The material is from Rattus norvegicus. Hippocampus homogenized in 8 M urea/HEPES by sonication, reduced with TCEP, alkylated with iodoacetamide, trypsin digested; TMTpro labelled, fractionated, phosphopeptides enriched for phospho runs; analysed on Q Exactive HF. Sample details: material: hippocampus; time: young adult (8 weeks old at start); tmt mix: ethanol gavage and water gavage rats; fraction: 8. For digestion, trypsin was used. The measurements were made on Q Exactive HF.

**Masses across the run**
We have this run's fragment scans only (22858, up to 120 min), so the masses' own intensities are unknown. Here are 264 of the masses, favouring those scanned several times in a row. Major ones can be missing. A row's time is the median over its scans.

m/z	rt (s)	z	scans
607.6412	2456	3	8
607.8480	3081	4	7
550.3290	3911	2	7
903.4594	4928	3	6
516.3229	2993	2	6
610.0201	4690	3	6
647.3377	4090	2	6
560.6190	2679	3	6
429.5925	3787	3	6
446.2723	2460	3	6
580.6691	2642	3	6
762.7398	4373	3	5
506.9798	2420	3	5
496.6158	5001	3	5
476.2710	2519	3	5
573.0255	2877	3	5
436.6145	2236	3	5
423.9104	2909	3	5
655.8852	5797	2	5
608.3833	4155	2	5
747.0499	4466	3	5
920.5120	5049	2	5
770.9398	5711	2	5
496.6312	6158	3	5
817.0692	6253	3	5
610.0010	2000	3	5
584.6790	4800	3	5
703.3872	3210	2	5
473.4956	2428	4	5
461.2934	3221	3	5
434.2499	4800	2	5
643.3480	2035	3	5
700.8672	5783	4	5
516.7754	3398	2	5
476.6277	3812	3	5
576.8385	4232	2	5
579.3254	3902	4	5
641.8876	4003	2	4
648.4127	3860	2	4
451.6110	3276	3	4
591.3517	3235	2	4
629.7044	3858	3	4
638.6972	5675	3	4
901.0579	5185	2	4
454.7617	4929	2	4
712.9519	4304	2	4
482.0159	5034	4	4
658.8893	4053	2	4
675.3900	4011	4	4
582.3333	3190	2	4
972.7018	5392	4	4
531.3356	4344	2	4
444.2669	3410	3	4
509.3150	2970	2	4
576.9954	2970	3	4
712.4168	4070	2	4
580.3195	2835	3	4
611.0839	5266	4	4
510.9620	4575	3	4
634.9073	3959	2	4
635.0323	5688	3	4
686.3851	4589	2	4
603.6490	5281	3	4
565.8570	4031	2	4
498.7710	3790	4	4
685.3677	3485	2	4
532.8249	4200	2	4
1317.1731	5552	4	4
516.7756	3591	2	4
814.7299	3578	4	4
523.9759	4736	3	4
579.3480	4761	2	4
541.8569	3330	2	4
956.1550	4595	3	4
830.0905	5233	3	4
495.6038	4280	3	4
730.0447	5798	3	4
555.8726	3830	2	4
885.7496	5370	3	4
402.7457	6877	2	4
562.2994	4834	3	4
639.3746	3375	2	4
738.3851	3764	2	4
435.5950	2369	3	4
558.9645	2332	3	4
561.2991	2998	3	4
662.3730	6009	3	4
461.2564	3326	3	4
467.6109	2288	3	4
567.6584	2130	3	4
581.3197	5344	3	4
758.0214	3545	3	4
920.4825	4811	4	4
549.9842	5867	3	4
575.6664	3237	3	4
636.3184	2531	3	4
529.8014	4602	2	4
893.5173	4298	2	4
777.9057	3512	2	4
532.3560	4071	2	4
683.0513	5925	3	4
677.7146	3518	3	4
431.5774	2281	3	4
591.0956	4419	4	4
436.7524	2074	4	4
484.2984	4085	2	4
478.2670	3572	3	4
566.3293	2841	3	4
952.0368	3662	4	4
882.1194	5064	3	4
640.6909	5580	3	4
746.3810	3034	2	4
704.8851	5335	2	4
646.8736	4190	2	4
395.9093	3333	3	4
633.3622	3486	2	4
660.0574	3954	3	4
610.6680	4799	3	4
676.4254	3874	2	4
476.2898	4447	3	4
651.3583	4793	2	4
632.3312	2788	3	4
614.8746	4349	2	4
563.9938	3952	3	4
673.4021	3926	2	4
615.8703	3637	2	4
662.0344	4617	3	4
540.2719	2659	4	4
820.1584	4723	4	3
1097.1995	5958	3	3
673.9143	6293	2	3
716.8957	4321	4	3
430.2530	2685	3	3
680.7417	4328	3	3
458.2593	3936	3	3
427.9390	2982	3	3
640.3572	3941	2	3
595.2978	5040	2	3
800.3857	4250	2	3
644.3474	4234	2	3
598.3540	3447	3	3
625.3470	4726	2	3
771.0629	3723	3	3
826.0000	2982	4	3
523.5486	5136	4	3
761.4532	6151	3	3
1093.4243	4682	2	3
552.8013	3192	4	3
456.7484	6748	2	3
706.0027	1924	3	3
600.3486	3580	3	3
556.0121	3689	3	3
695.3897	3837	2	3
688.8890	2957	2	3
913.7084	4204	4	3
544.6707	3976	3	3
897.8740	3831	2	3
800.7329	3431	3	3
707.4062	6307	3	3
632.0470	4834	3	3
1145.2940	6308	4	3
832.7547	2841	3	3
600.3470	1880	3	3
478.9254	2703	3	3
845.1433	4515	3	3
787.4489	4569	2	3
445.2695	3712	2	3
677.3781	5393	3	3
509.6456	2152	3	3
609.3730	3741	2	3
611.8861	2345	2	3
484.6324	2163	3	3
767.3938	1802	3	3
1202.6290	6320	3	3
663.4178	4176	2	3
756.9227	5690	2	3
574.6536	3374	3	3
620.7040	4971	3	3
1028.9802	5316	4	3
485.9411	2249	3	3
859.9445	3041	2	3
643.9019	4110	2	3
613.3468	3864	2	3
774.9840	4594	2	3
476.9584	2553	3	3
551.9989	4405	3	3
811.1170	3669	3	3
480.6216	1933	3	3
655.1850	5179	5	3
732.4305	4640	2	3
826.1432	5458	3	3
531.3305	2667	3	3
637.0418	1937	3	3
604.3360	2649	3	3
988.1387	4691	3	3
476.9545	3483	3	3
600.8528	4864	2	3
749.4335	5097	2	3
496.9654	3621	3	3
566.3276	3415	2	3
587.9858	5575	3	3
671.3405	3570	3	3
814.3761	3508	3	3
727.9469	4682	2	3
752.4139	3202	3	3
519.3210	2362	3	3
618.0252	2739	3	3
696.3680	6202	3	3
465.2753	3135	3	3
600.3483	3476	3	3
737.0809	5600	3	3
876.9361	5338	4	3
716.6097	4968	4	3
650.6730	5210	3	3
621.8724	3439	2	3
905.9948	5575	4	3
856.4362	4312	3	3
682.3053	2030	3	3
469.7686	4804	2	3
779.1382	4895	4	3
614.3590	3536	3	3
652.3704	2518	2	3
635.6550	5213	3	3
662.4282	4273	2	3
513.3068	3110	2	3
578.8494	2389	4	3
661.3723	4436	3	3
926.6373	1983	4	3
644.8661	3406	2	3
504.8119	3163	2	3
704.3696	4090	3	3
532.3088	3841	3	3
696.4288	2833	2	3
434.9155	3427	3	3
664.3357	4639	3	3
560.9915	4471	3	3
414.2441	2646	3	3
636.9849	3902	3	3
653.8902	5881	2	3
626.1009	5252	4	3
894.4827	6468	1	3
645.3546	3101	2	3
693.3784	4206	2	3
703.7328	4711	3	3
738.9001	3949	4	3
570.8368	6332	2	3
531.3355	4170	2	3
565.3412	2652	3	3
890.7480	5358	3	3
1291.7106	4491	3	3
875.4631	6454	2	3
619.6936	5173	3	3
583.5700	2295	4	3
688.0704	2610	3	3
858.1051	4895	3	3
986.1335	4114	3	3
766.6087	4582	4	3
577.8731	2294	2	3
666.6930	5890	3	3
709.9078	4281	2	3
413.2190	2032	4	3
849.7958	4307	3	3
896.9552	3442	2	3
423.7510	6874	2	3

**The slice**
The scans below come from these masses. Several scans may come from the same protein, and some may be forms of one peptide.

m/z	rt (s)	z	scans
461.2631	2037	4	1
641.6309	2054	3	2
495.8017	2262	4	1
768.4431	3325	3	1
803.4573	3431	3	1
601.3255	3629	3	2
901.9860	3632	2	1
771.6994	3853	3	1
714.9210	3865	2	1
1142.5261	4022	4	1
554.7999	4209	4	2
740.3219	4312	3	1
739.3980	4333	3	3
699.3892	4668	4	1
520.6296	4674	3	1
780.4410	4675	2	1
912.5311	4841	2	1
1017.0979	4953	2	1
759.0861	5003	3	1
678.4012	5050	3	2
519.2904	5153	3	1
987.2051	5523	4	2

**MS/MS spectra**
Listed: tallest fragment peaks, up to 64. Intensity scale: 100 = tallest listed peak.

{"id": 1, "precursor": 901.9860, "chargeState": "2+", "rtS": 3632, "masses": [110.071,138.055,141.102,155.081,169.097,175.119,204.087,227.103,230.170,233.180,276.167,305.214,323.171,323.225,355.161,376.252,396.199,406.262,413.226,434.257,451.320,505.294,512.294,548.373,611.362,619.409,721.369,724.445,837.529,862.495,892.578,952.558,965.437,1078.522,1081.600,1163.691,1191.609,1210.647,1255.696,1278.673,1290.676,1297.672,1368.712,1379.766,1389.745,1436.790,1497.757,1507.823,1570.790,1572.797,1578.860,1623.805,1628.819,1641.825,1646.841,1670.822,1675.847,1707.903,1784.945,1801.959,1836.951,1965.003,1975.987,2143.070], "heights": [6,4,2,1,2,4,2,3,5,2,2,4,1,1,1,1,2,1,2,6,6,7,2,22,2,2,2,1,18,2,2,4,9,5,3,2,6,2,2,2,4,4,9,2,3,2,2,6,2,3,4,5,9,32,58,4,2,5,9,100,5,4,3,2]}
Matched peaks:
mz,ion
175.119,y1+
276.167,y2+
413.226,y3+
512.294,y4+
611.362,y5+
724.445,y6+
837.529,y7+
952.558,y8+
1081.600,y9+
1210.647,y10+
1297.672,y11+
1368.712,y12+
434.257,b1+
505.294,b2+
721.369,b4+
965.437,b6+
1078.522,b7+
1191.609,b8+
1290.676,b9+
1389.745,b10+
396.199,y3-NH3+
406.262,a1+
1801.959,prec+
110.071,imm H
305.214,tag ion
Leading candidate: [+304.2071]-EASEEDLLVVHTR via the M+1 peak, near certain, 99%
From: Histone deacetylase 11 (Hdac11, A0ABK0KYX2)

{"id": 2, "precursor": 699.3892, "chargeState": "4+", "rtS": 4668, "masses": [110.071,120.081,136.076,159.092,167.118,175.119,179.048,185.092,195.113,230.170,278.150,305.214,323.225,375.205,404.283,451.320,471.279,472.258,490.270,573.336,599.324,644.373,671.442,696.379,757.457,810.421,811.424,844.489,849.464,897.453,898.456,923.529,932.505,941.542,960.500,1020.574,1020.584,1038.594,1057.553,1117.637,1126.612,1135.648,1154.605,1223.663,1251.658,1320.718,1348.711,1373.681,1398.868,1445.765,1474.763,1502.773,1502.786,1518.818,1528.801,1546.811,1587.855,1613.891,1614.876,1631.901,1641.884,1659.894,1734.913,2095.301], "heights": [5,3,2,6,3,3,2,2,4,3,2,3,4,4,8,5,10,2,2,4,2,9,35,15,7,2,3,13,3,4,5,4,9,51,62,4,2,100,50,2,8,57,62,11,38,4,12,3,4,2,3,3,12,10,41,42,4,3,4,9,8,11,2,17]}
Matched peaks:
mz,ion
175.119,y1+
573.336,y5+
644.373,y6+
757.457,y7+
844.489,y8+
941.542,y9+
471.279,y9++
1038.594,y10+
1135.648,y11+
960.500,b5+
1057.553,b6+
1154.605,b7+
1251.658,b8+
1348.711,b9+
1445.765,b10+
1546.811,b11+
1659.894,b12+
923.529,y9-H2O+
1020.584,y10-H2O+
1117.637,y11-H2O+
1528.801,b11-H2O+
1641.884,b12-H2O+
932.505,a5+
1126.612,a7+
1223.663,a8+
1320.718,a9+
1518.818,a11+
1631.901,a12+
167.118,int PP-CO
185.092,int PS
195.113,int PP
490.270,int PPPPT
305.214,tag ion
Leading candidate: [+304.2071]-NRPC[+57.0215]QPPPPPTLPPPSLATPLSR, near certain, 99%
From: F-box/LRR-repeat protein 16 (Fbxl16, Q5MJ12)

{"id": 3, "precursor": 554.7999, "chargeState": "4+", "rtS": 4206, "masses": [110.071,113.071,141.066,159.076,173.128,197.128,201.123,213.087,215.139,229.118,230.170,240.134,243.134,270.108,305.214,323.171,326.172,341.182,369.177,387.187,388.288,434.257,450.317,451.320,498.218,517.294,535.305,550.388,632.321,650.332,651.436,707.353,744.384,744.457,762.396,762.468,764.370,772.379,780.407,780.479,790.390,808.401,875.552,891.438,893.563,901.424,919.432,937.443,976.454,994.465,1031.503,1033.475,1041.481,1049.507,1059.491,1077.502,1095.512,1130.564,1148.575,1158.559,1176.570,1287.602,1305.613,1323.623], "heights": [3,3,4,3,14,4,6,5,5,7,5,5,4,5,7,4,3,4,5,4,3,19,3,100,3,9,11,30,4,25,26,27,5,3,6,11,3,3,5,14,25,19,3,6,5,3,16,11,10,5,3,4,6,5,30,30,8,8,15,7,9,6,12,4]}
Matched peaks:
mz,ion
451.320,y1+
550.388,y2+
651.436,y3+
780.479,y4+
893.563,y5+
434.257,b1+
535.305,b2+
650.332,b3+
707.353,b4+
808.401,b5+
937.443,b6+
994.465,b7+
1095.512,b8+
1323.623,b10+
762.468,y4-H2O+
875.552,y5-H2O+
517.294,b2-H2O+
632.321,b3-H2O+
790.390,b5-H2O+
919.432,b6-H2O+
976.454,b7-H2O+
1077.502,b8-H2O+
1176.570,b9-H2O+
1305.613,b10-H2O+
780.407,a5+
141.066,int GT-H2O
159.076,int GT
173.128,int TV-CO
201.123,int TV
215.139,int EI-CO
229.118,int VE
243.134,int EI
387.187,int EGTV
305.214,tag ion
Leading candidate: [+304.2071]-ETDGTEGTVEIETVK[+304.2071], near certain, 99%
From: Protein phosphatase 1E (Ppm1e, Q80Z30)

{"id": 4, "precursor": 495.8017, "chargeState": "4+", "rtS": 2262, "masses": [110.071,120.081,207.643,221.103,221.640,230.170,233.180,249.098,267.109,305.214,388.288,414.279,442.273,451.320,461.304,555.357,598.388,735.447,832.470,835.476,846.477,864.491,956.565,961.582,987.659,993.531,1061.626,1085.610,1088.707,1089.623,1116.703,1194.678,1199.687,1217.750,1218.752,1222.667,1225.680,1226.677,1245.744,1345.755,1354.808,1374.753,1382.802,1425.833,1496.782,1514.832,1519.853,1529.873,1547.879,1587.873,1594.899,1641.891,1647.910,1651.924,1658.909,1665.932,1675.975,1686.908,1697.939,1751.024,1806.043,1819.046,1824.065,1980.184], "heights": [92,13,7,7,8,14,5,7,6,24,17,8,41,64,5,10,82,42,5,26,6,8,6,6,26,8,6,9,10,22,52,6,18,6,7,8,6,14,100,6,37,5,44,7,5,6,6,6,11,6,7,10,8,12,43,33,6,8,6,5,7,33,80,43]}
Matched peaks:
mz,ion
451.320,y1+
598.388,y2+
735.447,y3+
864.491,y4+
993.531,y5+
1425.833,y6+
442.273,b1+
221.640,b1++
555.357,b2+
987.659,b3+
1116.703,b4+
1245.744,b5+
1382.802,b6+
1529.873,b7+
846.477,y4-H2O+
414.279,a1+
1088.707,a4+
1217.750,a5+
1354.808,a6+
1980.184,prec+
249.098,int EH-H2O
267.109,int EH
110.071,imm H
120.081,imm F
305.214,tag ion
1218.752,a5+ isotope
Leading candidate: [+304.2071]-HLK[+304.2071]EEHFK[+304.2071], near certain, 99%
From: 3-oxoacyl-[acyl-carrier-protein] reductase (Cbr4, Q7TS56)

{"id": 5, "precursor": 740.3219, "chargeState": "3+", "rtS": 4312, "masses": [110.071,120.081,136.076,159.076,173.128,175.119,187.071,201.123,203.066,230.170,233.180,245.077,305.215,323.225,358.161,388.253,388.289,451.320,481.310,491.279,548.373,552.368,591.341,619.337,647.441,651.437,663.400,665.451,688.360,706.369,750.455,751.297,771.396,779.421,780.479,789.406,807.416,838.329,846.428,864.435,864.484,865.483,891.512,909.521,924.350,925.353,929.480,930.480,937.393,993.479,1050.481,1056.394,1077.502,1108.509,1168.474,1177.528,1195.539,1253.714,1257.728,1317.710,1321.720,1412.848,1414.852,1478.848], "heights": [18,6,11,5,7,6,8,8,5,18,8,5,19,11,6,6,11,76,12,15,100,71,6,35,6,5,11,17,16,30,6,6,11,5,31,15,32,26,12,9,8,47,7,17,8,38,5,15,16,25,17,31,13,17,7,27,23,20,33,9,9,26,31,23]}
Matched peaks:
mz,ion
175.119,y1+
751.297,y6+
838.329,y7+
937.393,y8+
1050.481,y9+
925.353,b5+
1056.394,b6+
305.215,tag ion
Leading candidate: [+304.2071]-C[+57.0215]DDDDMILVSC[+57.0215]QC[+57.0215]AGR, very likely, 90%
From: Nuclear receptor interacting protein 3 (Nrip3, D4A2K5)

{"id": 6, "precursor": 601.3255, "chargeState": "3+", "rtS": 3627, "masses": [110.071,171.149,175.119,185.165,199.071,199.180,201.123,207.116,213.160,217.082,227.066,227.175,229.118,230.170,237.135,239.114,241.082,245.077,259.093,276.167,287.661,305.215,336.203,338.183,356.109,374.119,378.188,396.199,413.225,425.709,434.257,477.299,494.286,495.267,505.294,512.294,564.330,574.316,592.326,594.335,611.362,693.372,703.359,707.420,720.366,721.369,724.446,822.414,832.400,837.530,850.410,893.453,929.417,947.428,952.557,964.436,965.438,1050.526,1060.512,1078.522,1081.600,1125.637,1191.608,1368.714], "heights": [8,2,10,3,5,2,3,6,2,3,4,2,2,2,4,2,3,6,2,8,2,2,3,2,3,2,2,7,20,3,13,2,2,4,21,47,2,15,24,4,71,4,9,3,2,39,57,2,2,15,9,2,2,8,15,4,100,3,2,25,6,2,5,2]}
Matched peaks:
mz,ion
175.119,y1+
276.167,y2+
413.225,y3+
207.116,y3++
512.294,y4+
611.362,y5+
724.446,y6+
837.530,y7+
952.557,y8+
1081.600,y9+
1368.714,y12+
434.257,b1+
505.294,b2+
592.326,b3+
721.369,b4+
850.410,b5+
965.438,b6+
1078.522,b7+
1191.608,b8+
396.199,y3-NH3+
494.286,y4-H2O+
495.267,y4-NH3+
594.335,y5-NH3+
707.420,y6-NH3+
574.316,b3-H2O+
703.359,b4-H2O+
832.400,b5-H2O+
947.428,b6-H2O+
1060.512,b7-H2O+
477.299,a2+
564.330,a3+
693.372,a4+
822.414,a5+
1050.526,a7+
185.165,int LV-CO
199.071,int SE-H2O
199.180,int LL-CO
201.123,int DL-CO
213.160,int LV
217.082,int SE
227.066,int ED-H2O
227.175,int LL
229.118,int DL
237.135,int VH
239.114,int HT
241.082,int EE-H2O
245.077,int ED
259.093,int EE
336.203,int VVH
338.183,int VHT
356.109,int EED-H2O
374.119,int EED
110.071,imm H
305.215,tag ion
Leading candidate: [+304.2071]-EASEEDLLVVHTR, near certain, 99%
From: Histone deacetylase 11 (Hdac11, A0ABK0KYX2)

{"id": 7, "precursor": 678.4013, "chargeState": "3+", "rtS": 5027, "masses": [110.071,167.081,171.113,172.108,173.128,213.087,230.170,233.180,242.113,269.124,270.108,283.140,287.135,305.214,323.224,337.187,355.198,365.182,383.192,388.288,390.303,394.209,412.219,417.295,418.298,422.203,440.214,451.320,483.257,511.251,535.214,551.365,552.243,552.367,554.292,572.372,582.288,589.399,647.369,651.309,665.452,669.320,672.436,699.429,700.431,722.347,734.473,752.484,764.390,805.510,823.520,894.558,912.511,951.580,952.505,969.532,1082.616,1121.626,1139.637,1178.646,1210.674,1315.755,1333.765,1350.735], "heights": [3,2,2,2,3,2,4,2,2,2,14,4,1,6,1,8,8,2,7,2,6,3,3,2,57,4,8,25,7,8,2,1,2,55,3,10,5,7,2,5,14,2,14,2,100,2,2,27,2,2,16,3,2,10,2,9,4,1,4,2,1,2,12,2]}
Matched peaks:
mz,ion
451.320,y1+
552.367,y2+
665.452,y3+
752.484,y4+
823.520,y5+
894.558,y6+
951.580,y7+
1333.765,y11+
418.298,b1+
572.372,b3+
700.431,b4+
912.511,b6+
969.532,b7+
1082.616,b8+
1139.637,b9+
1210.674,b10+
734.473,y4-H2O+
805.510,y5-H2O+
1315.755,y11-H2O+
952.505,b7-NH3+
1121.626,b9-H2O+
1350.735,b12-H2O+
390.303,a1+
672.436,a4+
171.113,int GL
213.087,int PN[+0.9840]
270.108,int PN[+0.9840]G
283.140,int PGQ
287.135,int GAAS
383.192,int PN[+0.9840]GL
440.214,int PN[+0.9840]GLG
511.251,int PN[+0.9840]GLGA
552.243,int PGQPN[+0.9840]G
305.214,tag ion
Leading candidate: [+304.2071]-LPGQPN[+0.9840]GLGAASITK[+304.2071], very likely, 95%
From: F-box/LRR-repeat protein 16 (Fbxl16, Q5MJ12)

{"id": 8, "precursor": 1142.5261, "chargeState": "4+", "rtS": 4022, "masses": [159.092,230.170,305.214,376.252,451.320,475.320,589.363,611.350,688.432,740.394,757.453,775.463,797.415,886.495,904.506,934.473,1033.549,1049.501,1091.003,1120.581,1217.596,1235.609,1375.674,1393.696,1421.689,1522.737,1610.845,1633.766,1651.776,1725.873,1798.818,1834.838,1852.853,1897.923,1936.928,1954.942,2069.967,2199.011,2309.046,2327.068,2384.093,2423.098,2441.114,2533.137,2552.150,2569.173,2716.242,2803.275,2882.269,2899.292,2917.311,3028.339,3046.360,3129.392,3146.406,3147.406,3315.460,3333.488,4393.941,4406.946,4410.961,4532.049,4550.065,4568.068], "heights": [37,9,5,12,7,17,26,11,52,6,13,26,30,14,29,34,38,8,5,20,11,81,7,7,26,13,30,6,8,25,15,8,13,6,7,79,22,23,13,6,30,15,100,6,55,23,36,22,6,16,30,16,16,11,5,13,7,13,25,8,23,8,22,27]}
Matched peaks:
mz,ion
451.320,y1+
611.350,y2+
740.394,y3+
797.415,y4+
934.473,y5+
3146.406,y23+
376.252,b1+
475.320,b2+
589.363,b3+
688.432,b4+
775.463,b5+
904.506,b6+
1033.549,b7+
1120.581,b8+
1235.609,b9+
1421.689,b10+
1522.737,b11+
1651.776,b12+
1852.853,b14+
1936.928,y12-NH3+
1091.003,y14-NH3++
2309.046,y15-NH3+
2423.098,y17-NH3+
2899.292,y21-NH3+
3028.339,y22-NH3+
3129.392,y23-NH3+
3315.460,y24-NH3+
757.453,b5-H2O+
886.495,b6-H2O+
1217.596,b9-H2O+
1633.766,b12-H2O+
1834.838,b14-H2O+
1393.696,a10+
159.092,imm W
305.214,tag ion
3147.406,y23+ isotope
Leading candidate: [+304.2071]-AVNVSEESDWTENSFQGGQEDGGDDK[+304.2071]ENHGEC[+57.0215]K[+304.2071], near certain, 99%
From: Protein phosphatase 1E (Ppm1e, Q80Z30)

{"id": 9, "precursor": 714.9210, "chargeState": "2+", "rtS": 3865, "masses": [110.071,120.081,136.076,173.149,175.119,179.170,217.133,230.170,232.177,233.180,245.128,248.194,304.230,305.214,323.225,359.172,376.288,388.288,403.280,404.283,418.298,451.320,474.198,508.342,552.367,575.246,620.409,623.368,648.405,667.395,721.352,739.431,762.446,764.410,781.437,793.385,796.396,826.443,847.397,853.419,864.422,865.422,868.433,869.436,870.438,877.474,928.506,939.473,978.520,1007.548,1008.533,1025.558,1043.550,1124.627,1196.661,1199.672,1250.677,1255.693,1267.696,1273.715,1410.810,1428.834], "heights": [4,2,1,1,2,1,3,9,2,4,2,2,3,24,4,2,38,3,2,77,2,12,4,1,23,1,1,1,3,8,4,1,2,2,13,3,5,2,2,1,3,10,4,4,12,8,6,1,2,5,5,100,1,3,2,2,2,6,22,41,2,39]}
Matched peaks:
mz,ion
451.320,y1+
552.367,y2+
667.395,y3+
781.437,y4+
928.506,y5+
1025.558,y6+
404.283,b1+
648.405,b3+
762.446,b4+
877.474,b5+
978.520,b6+
764.410,y4-NH3+
1007.548,y6-H2O+
1008.533,y6-NH3+
376.288,a1+
620.409,a3+
1428.834,prec+
217.133,int PF-CO
245.128,int PF
359.172,int PFN
474.198,int PFND
575.246,int PFNDT
120.081,imm F
305.214,tag ion
Leading candidate: [+304.2071]-VPFNDTK[+304.2071], near certain, 99%
From: Protein phosphatase 1 regulatory subunit 21 (Ppp1r21, F1LYZ8)

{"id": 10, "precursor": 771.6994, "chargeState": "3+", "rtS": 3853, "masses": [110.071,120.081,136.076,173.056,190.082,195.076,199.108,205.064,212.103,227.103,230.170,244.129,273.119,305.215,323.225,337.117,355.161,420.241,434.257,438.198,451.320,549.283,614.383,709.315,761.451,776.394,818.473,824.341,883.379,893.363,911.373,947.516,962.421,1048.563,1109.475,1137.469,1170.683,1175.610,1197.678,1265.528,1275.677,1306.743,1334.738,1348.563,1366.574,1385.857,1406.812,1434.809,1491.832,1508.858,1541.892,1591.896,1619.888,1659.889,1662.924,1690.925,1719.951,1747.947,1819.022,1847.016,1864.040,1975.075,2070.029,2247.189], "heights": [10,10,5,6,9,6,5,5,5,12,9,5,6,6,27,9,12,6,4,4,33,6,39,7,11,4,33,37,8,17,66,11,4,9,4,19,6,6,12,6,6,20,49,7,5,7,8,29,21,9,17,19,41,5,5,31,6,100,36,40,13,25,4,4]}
Matched peaks:
mz,ion
451.320,y1+
614.383,y2+
761.451,y3+
818.473,y4+
947.516,y5+
1048.563,y6+
420.241,b1+
549.283,b2+
709.315,b3+
824.341,b4+
911.373,b5+
1137.469,b7+
1265.528,b8+
1366.574,b9+
893.363,b5-H2O+
1348.563,b9-H2O+
883.379,a5+
1109.475,a7+
355.161,int PEQ
120.081,imm F
136.076,imm Y
305.215,tag ion
Leading candidate: [+304.2071]-DEC[+57.0215]DSPEQTEGFYK[+304.2071], near certain, 99%
From: Ribosomal L1 domain-containing protein 1 (Rsl1d1, A0A0G2JY68)

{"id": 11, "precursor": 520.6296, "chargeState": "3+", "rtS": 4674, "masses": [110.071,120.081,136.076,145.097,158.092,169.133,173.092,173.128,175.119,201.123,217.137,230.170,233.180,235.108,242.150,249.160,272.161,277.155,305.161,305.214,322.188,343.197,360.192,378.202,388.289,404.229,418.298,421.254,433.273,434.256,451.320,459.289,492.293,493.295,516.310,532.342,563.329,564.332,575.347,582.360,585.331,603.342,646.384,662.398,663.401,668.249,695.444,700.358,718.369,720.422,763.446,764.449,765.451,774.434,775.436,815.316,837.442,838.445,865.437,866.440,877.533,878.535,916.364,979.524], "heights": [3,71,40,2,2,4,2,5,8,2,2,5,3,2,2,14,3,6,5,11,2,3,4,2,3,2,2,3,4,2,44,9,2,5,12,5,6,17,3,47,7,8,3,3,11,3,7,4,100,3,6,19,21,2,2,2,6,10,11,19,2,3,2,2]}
Matched peaks:
mz,ion
451.320,y1+
582.360,y2+
695.444,y3+
459.289,b2+
516.310,b3+
603.342,b4+
718.369,b5+
865.437,b6+
585.331,b4-H2O+
700.358,b5-H2O+
575.347,a4+
837.442,a6+
120.081,imm F
305.214,tag ion
Leading candidate: [+304.2071]-PGGSDFLMK[+304.2071], near certain, 99%
From: Alpha-endosulfine (Ensa, P60841)

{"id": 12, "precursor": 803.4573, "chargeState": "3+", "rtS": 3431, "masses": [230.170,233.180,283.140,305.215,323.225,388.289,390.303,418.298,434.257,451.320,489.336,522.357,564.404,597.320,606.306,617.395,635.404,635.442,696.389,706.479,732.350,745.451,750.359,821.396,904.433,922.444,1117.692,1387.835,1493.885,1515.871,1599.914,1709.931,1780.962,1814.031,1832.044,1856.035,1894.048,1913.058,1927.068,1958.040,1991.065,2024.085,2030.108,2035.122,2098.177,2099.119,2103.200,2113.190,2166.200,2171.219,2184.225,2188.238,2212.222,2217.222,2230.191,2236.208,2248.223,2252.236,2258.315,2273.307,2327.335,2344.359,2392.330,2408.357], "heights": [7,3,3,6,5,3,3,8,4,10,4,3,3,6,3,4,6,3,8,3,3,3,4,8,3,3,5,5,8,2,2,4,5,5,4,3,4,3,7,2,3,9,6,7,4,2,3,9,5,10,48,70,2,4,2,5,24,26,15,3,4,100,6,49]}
Matched peaks:
mz,ion
451.320,y1+
564.404,y2+
635.442,y3+
706.479,y4+
1117.692,y8+
1387.835,y10+
1991.065,y15+
418.298,b1+
489.336,b2+
617.395,b3+
745.451,b4+
1958.040,b15+
1599.914,y12-CH4SO+
1856.035,y14-CH4SO+
1927.068,y15-CH4SO+
1709.931,b13-CH4SO+
1780.962,b14-CH4SO+
1894.048,b15-CH4SO+
390.303,a1+
2408.357,prec+
305.215,tag ion
Leading candidate: [+304.2071]-LAQQM[+15.9949]ENRPSVQAALK[+304.2071], very likely, 90%
From: Chromatin target of PRMT1 protein (Chtop, Q498T2)

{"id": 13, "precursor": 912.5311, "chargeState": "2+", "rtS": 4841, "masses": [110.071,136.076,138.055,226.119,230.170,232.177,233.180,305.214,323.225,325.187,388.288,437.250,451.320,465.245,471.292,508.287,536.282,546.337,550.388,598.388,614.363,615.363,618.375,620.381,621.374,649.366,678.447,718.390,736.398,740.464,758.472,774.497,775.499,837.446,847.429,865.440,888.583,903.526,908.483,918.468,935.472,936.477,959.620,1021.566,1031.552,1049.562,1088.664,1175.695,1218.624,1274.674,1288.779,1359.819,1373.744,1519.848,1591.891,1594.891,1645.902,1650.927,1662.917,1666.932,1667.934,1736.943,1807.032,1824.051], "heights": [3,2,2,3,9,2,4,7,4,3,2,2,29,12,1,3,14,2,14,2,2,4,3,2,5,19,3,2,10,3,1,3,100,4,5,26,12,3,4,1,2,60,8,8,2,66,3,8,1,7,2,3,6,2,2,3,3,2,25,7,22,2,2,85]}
Matched peaks:
mz,ion
451.320,y1+
550.388,y2+
678.447,y3+
775.499,y4+
888.583,y5+
959.620,y6+
1088.664,y7+
1175.695,y8+
1288.779,y9+
1359.819,y10+
465.245,b1+
536.282,b2+
649.366,b3+
736.398,b4+
865.440,b5+
936.477,b6+
1049.562,b7+
1274.674,b9+
1373.744,b10+
758.472,y4-NH3+
718.390,b4-H2O+
847.429,b5-H2O+
918.468,b6-H2O+
1031.552,b7-H2O+
437.250,a1+
508.287,a2+
621.374,a3+
837.446,a5+
908.483,a6+
1021.566,a7+
903.526,prec-H2O++
1824.051,prec+
226.119,int PQ
325.187,int PQV
305.214,tag ion
Leading candidate: [+304.2071]-C[+57.0215]ALSEALPQVK[+304.2071], near certain, 99%
From: Outer kinetochore KNL1 complex subunit ZWINT (Zwint, Q8VIL3)

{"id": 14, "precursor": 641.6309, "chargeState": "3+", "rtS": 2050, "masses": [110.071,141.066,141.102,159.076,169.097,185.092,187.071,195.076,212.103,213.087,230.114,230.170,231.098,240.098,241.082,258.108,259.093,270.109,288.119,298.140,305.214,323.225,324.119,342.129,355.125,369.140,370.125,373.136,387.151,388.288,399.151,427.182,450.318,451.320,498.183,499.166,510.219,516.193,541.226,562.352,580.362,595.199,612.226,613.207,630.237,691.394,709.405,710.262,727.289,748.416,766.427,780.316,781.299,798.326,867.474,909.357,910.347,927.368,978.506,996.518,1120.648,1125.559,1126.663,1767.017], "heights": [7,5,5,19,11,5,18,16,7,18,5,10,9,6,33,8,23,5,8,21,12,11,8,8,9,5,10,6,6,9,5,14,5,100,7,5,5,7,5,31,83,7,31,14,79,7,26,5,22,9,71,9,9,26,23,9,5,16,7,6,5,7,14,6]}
Matched peaks:
mz,ion
451.320,y1+
580.362,y2+
709.405,y3+
766.427,y4+
867.474,y5+
996.518,y6+
1125.559,y7+
258.108,b2+
387.151,b3+
516.193,b4+
630.237,b5+
727.289,b6+
798.326,b7+
927.368,b8+
562.352,y2-H2O+
691.394,y3-H2O+
748.416,y4-H2O+
978.506,y6-H2O+
240.098,b2-H2O+
241.082,b2-NH3+
369.140,b3-H2O+
370.125,b3-NH3+
498.183,b4-H2O+
499.166,b4-NH3+
612.226,b5-H2O+
613.207,b5-NH3+
710.262,b6-NH3+
780.316,b7-H2O+
781.299,b7-NH3+
909.357,b8-H2O+
910.347,b8-NH3+
230.114,a2+
141.066,int TG-H2O
141.102,int PA-CO
159.076,int TG
169.097,int PA
187.071,int GE
212.103,int NP
213.087,int ET-H2O
231.098,int ET
259.093,int EE
270.109,int ETG-H2O
288.119,int ETG
298.140,int PAE
355.125,int EEN-H2O
373.136,int EEN
427.182,int PAEE
305.214,tag ion
Leading candidate: QEEENPAEETGEEK[+304.2071], near certain, 99%
From: Alpha-endosulfine (Ensa, P60841)

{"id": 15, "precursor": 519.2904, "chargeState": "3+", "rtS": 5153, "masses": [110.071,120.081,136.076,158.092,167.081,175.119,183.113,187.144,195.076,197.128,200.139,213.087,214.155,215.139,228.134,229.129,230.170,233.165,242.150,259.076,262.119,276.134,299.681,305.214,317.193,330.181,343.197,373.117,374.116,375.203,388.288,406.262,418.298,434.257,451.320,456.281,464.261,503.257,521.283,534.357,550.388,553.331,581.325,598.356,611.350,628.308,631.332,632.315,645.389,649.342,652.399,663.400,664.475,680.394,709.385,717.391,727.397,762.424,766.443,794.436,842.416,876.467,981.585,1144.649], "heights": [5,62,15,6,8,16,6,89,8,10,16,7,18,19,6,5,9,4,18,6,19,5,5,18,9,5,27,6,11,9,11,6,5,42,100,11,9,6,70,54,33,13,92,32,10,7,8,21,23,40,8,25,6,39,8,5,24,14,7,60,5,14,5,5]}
Matched peaks:
mz,ion
175.119,y1+
317.193,y3+
464.261,y4+
521.283,y5+
649.342,y6+
762.424,y7+
876.467,y8+
434.257,b1+
581.325,b2+
680.394,b3+
794.436,b4+
158.092,y1-NH3+
229.129,y2-NH3+
632.315,y6-NH3+
406.262,a1+
553.331,a2+
652.399,a3+
766.443,a4+
200.139,int NL-CO
214.155,int LQ-CO
228.134,int NL
242.150,int LQ
276.134,int GFA
120.081,imm F
305.214,tag ion
Leading candidate: [+304.2071]-EFVNLQGFAAR, near certain, 99%
From: F-box/LRR-repeat protein 16 (Fbxl16, Q5MJ12)

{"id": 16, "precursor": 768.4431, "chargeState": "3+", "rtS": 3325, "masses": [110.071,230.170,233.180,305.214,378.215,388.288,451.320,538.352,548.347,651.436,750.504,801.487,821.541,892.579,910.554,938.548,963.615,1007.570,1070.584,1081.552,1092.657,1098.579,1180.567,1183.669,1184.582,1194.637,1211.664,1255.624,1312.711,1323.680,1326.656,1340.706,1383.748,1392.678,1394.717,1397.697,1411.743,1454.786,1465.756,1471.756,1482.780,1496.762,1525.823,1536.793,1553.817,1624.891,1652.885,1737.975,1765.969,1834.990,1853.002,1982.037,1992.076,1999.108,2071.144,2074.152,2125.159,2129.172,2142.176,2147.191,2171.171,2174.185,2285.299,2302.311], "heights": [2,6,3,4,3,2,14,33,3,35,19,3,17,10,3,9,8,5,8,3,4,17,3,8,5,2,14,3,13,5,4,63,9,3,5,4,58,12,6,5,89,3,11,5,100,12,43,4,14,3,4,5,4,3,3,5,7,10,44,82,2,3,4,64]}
Matched peaks:
mz,ion
451.320,y1+
538.352,y2+
651.436,y3+
750.504,y4+
821.541,y5+
892.579,y6+
963.615,y7+
1092.657,y8+
548.347,b2+
801.487,b5+
938.548,b6+
1098.579,b7+
1211.664,b8+
1340.706,b9+
1411.743,b10+
1482.780,b11+
1553.817,b12+
1652.885,b13+
1765.969,b14+
1853.002,b15+
1737.975,y14-H2O+
1081.552,b7-NH3+
1194.637,b8-NH3+
1323.680,b9-NH3+
1394.717,b10-NH3+
1465.756,b11-NH3+
1536.793,b12-NH3+
1834.990,b15-H2O+
910.554,a6+
1070.584,a7+
1183.669,a8+
1312.711,a9+
1383.748,a10+
1454.786,a11+
1525.823,a12+
1624.891,a13+
110.071,imm H
305.214,tag ion
Leading candidate: [+304.2071]-SRPVGHC[+57.0215]LEAAAVLSK[+304.2071], near certain, 99%
From: Pyruvate dehydrogenase E1 component subunit beta, mitochondrial (Pdhb, P49432)

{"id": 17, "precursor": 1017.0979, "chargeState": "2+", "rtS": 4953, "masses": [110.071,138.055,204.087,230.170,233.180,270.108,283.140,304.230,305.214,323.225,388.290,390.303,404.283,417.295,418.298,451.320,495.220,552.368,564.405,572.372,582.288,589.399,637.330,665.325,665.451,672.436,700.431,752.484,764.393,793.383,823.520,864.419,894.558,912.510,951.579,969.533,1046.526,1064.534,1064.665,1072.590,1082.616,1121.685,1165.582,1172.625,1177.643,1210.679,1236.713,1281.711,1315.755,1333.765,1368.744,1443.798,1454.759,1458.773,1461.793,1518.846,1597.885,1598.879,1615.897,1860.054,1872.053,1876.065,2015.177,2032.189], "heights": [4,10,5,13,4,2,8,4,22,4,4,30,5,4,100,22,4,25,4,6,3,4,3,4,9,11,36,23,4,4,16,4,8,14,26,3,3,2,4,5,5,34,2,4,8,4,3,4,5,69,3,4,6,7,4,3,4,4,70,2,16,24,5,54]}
Same neutral mass as scan 7, in a different charge state. Recurring here: scan 7's y1+, y2+, y3+, y4+, y5+, y6+, y7+ and y11+.
Matched peaks:
mz,ion
451.320,y1+
552.368,y2+
665.451,y3+
752.484,y4+
823.520,y5+
894.558,y6+
951.579,y7+
1064.665,y8+
1121.685,y9+
1236.713,y10+
1333.765,y11+
1518.846,y13+
1615.897,y14+
418.298,b1+
572.372,b3+
700.431,b4+
912.510,b6+
969.533,b7+
1082.616,b8+
1210.679,b10+
1281.711,b11+
1368.744,b12+
1315.755,y11-H2O+
1597.885,y14-H2O+
1598.879,y14-NH3+
390.303,a1+
672.436,a4+
270.108,int PN[+0.9840]G
283.140,int PGQ
495.220,int PGQPN[+0.9840]
305.214,tag ion
Leading candidate: [+304.2071]-LPGQPN[+0.9840]GLGAASITK[+304.2071], near certain, 99%
From: F-box/LRR-repeat protein 16 (Fbxl16, Q5MJ12)

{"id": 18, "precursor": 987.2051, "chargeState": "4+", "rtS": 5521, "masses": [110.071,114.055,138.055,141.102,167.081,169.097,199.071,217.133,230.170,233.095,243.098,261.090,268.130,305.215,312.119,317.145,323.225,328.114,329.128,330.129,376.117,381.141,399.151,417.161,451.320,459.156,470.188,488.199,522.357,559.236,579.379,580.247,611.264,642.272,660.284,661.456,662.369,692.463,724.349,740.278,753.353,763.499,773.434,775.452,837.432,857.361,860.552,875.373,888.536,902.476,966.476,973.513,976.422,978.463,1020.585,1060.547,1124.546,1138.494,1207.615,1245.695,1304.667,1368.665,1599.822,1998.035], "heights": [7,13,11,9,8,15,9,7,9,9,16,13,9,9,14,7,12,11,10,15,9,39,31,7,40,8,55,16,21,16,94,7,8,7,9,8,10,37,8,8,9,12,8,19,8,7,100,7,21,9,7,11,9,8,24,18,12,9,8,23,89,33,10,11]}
Matched peaks: no assignments
Leading candidate: no peptide assigned

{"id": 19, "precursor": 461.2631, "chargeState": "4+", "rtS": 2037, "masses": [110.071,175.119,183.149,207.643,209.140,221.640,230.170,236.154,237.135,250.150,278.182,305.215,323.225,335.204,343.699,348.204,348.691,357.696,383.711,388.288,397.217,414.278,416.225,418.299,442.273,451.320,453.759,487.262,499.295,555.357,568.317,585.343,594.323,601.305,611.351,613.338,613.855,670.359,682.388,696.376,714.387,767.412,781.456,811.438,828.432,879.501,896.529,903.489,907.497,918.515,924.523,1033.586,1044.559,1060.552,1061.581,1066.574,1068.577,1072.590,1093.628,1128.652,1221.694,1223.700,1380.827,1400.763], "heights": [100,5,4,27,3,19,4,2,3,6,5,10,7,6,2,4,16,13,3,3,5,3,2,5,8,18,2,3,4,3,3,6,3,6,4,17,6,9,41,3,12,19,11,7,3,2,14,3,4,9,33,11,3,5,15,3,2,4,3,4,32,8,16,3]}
Matched peaks:
mz,ion
451.320,y1+
611.351,y2+
682.388,y3+
781.456,y4+
918.515,y5+
1128.652,y7+
1400.763,y10+
442.273,b1+
221.640,b1++
499.295,b2+
250.150,b2++
613.338,b3+
714.387,b4+
357.696,b4++
811.438,b5+
924.523,b6+
1061.581,b7+
594.323,y2-NH3+
696.376,b4-H2O+
348.691,b4-H2O++
397.217,b5-H2O++
907.497,b6-NH3+
453.759,b6-H2O++
1044.559,b7-NH3+
414.278,a1+
585.343,a3+
1033.586,a7+
209.140,int HV-CO
237.135,int HV
348.204,int PLH
110.071,imm H
305.215,tag ion
Leading candidate: [+304.2071]-HGNTPLHVAC[+57.0215]K[+304.2071], near certain, 99%
From: Death-associated protein kinase 1 (Dapk1, A0A0G2K5V8)
Another precursor seems to contribute: [+304.2071]-LHNLNAGPSR, charge 3, m/z 461.60; its peaks: y1+ 175.119, y4+ 416.225, y5+ 487.262, b2+ 555.357, y6+ 601.305, y8+ 828.432, b5+ 896.529

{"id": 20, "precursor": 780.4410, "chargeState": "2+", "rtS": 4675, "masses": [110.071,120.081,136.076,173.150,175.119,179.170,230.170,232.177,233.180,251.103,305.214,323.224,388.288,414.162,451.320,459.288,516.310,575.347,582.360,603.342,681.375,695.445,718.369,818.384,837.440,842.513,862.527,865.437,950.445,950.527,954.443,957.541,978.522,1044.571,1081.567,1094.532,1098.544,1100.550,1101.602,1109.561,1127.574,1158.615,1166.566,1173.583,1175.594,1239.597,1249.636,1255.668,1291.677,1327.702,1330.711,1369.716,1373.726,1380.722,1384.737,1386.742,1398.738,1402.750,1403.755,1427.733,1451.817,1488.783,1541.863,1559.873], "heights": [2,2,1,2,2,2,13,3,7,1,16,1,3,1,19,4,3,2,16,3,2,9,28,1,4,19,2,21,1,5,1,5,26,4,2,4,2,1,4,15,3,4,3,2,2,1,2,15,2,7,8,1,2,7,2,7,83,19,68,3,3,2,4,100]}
The same neutral mass as scan 11, at another charge and at about the same time. Shared peaks include that scan's b2+, b3+, b4+, b5+, b6+, y1+, y2+ and y3+.
Matched peaks:
mz,ion
451.320,y1+
582.360,y2+
695.445,y3+
842.513,y4+
957.541,y5+
1044.571,y6+
1101.602,y7+
1158.615,y8+
459.288,b2+
516.310,b3+
603.342,b4+
718.369,b5+
865.437,b6+
978.522,b7+
1109.561,b8+
575.347,a4+
837.440,a6+
950.527,a7+
1081.567,a8+
1559.873,prec+
120.081,imm F
305.214,tag ion
Leading candidate: [+304.2071]-PGGSDFLMK[+304.2071], near certain, 99%
From: Alpha-endosulfine (Ensa, P60841)

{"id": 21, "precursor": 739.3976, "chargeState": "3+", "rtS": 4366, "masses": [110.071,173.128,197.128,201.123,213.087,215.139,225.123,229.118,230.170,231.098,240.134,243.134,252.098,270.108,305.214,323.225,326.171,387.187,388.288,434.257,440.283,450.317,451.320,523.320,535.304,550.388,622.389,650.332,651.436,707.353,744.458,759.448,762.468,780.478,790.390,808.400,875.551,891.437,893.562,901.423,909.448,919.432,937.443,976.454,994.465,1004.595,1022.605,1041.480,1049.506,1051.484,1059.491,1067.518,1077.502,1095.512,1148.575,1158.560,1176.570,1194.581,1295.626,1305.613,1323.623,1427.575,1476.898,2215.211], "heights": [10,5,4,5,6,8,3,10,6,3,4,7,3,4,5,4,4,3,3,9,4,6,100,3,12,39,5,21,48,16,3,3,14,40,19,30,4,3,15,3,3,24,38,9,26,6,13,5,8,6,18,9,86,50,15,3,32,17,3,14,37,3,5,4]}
Same neutral mass as scan 3, at another charge, but 3 min later. Recurring here: scan 3's b7+, b8+, b10+, y1+, y2+, y3+, y4+ and y5+.
Matched peaks:
mz,ion
451.320,y1+
550.388,y2+
651.436,y3+
780.478,y4+
893.562,y5+
1022.605,y6+
434.257,b1+
535.304,b2+
650.332,b3+
707.353,b4+
808.400,b5+
937.443,b6+
994.465,b7+
1095.512,b8+
1194.581,b9+
1323.623,b10+
762.468,y4-H2O+
875.551,y5-H2O+
1004.595,y6-H2O+
790.390,b5-H2O+
919.432,b6-H2O+
976.454,b7-H2O+
1077.502,b8-H2O+
1176.570,b9-H2O+
1305.613,b10-H2O+
909.448,a6+
1067.518,a8+
1295.626,a10+
173.128,int TV-CO
201.123,int TV
213.087,int TE-H2O
215.139,int EI-CO
225.123,int EI-H2O
229.118,int VE
231.098,int TE
243.134,int EI
387.187,int EGTV
305.214,tag ion
Leading candidate: [+304.2071]-ETDGTEGTVEIETVK[+304.2071], near certain, 99%
From: Protein phosphatase 1E (Ppm1e, Q80Z30)

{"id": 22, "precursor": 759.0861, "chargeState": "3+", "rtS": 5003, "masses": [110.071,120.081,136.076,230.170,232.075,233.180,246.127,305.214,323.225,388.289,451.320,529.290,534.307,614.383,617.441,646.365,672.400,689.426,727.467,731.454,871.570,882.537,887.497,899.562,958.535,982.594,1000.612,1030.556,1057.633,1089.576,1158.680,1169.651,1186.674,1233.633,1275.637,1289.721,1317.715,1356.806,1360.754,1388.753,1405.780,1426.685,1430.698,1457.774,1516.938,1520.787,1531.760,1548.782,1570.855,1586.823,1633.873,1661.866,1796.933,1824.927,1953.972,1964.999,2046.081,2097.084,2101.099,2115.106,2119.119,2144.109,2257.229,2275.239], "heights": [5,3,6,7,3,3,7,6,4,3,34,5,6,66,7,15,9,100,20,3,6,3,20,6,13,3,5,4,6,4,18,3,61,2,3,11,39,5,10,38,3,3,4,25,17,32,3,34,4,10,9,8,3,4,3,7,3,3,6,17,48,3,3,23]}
Matched peaks:
mz,ion
451.320,y1+
614.383,y2+
727.467,y3+
887.497,y4+
958.535,y5+
1089.576,y6+
1275.637,y8+
1586.823,y11+
689.426,b3+
899.562,b5+
1000.612,b6+
1057.633,b7+
1186.674,b8+
1317.715,b9+
1388.753,b10+
1548.782,b11+
1661.866,b12+
1824.927,b13+
1796.933,y13-H2O+
672.400,b3-NH3+
882.537,b5-NH3+
982.594,b6-H2O+
1169.651,b8-NH3+
1531.760,b11-NH3+
871.570,a5+
1158.680,a8+
1289.721,a9+
1360.754,a10+
1520.787,a11+
1633.873,a12+
2275.239,prec+
232.075,int AC[+57.0215]
136.076,imm Y
305.214,tag ion
Leading candidate: [+304.2071]-RLDPLTGEMAC[+57.0215]IYK[+304.2071], near certain, 99%
From: Oxysterol-binding protein (Osbp2, D3ZHG4)

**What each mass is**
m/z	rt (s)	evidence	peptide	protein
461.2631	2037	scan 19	[+304.2071]-HGNTPLHVAC[+57.0215]K[+304.2071]	Dapk1
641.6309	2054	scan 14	QEEENPAEETGEEK[+304.2071]	Ensa
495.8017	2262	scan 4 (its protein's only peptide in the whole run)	[+304.2071]-HLK[+304.2071]EEHFK[+304.2071]	Cbr4 (rests on one peptide)
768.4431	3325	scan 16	[+304.2071]-SRPVGHC[+57.0215]LEAAAVLSK[+304.2071]	Pdhb
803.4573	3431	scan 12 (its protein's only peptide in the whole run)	[+304.2071]-LAQQM[+15.9949]ENRPSVQAALK[+304.2071]	Chtop (rests on one peptide)
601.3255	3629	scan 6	[+304.2071]-EASEEDLLVVHTR	Hdac11
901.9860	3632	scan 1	[+304.2071]-EASEEDLLVVHTR via the M+1 peak	Hdac11
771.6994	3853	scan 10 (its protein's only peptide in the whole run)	[+304.2071]-DEC[+57.0215]DSPEQTEGFYK[+304.2071]	Rsl1d1 (rests on one peptide)
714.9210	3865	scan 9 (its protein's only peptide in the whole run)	[+304.2071]-VPFNDTK[+304.2071]	Ppp1r21 (rests on one peptide)
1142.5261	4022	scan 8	[+304.2071]-AVNVSEESDWTENSFQGGQEDGGDDK[+304.2071]ENHGEC[+57.0215]K[+304.2071]	Ppm1e
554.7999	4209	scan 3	[+304.2071]-ETDGTEGTVEIETVK[+304.2071]	Ppm1e
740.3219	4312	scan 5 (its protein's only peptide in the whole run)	[+304.2071]-C[+57.0215]DDDDMILVSC[+57.0215]QC[+57.0215]AGR	Nrip3 (rests on one peptide)
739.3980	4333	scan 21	[+304.2071]-ETDGTEGTVEIETVK[+304.2071]	Ppm1e
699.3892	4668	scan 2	[+304.2071]-NRPC[+57.0215]QPPPPPTLPPPSLATPLSR	Fbxl16
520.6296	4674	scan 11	[+304.2071]-PGGSDFLMK[+304.2071]	Ensa
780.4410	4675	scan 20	[+304.2071]-PGGSDFLMK[+304.2071]	Ensa
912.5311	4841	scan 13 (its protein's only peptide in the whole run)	[+304.2071]-C[+57.0215]ALSEALPQVK[+304.2071]	Zwint (rests on one peptide)
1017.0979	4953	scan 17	[+304.2071]-LPGQPN[+0.9840]GLGAASITK[+304.2071]	Fbxl16
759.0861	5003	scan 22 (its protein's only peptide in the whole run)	[+304.2071]-RLDPLTGEMAC[+57.0215]IYK[+304.2071]	Osbp2 (rests on one peptide)
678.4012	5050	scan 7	[+304.2071]-LPGQPN[+0.9840]GLGAASITK[+304.2071]	Fbxl16
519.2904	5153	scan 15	[+304.2071]-EFVNLQGFAAR	Fbxl16
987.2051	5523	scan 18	no label	-

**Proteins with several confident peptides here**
- Scans 2, 7, 15 and 17: 3 peptides of F-box/LRR-repeat protein 16 (Fbxl16, Q5MJ12). These scans cover residues 23-37, 44-66 and 156-166 of its 479 residues.
- Scans 3, 8 and 21: 2 peptides of Protein phosphatase 1E (Ppm1e, Q80Z30). These scans cover residues 183-197 and 491-523 of its 750 residues.
- Scans 11, 14 and 20: 2 peptides of Alpha-endosulfine (Ensa, P60841). These scans cover residues 5-18 and 48-56 of its 121 residues.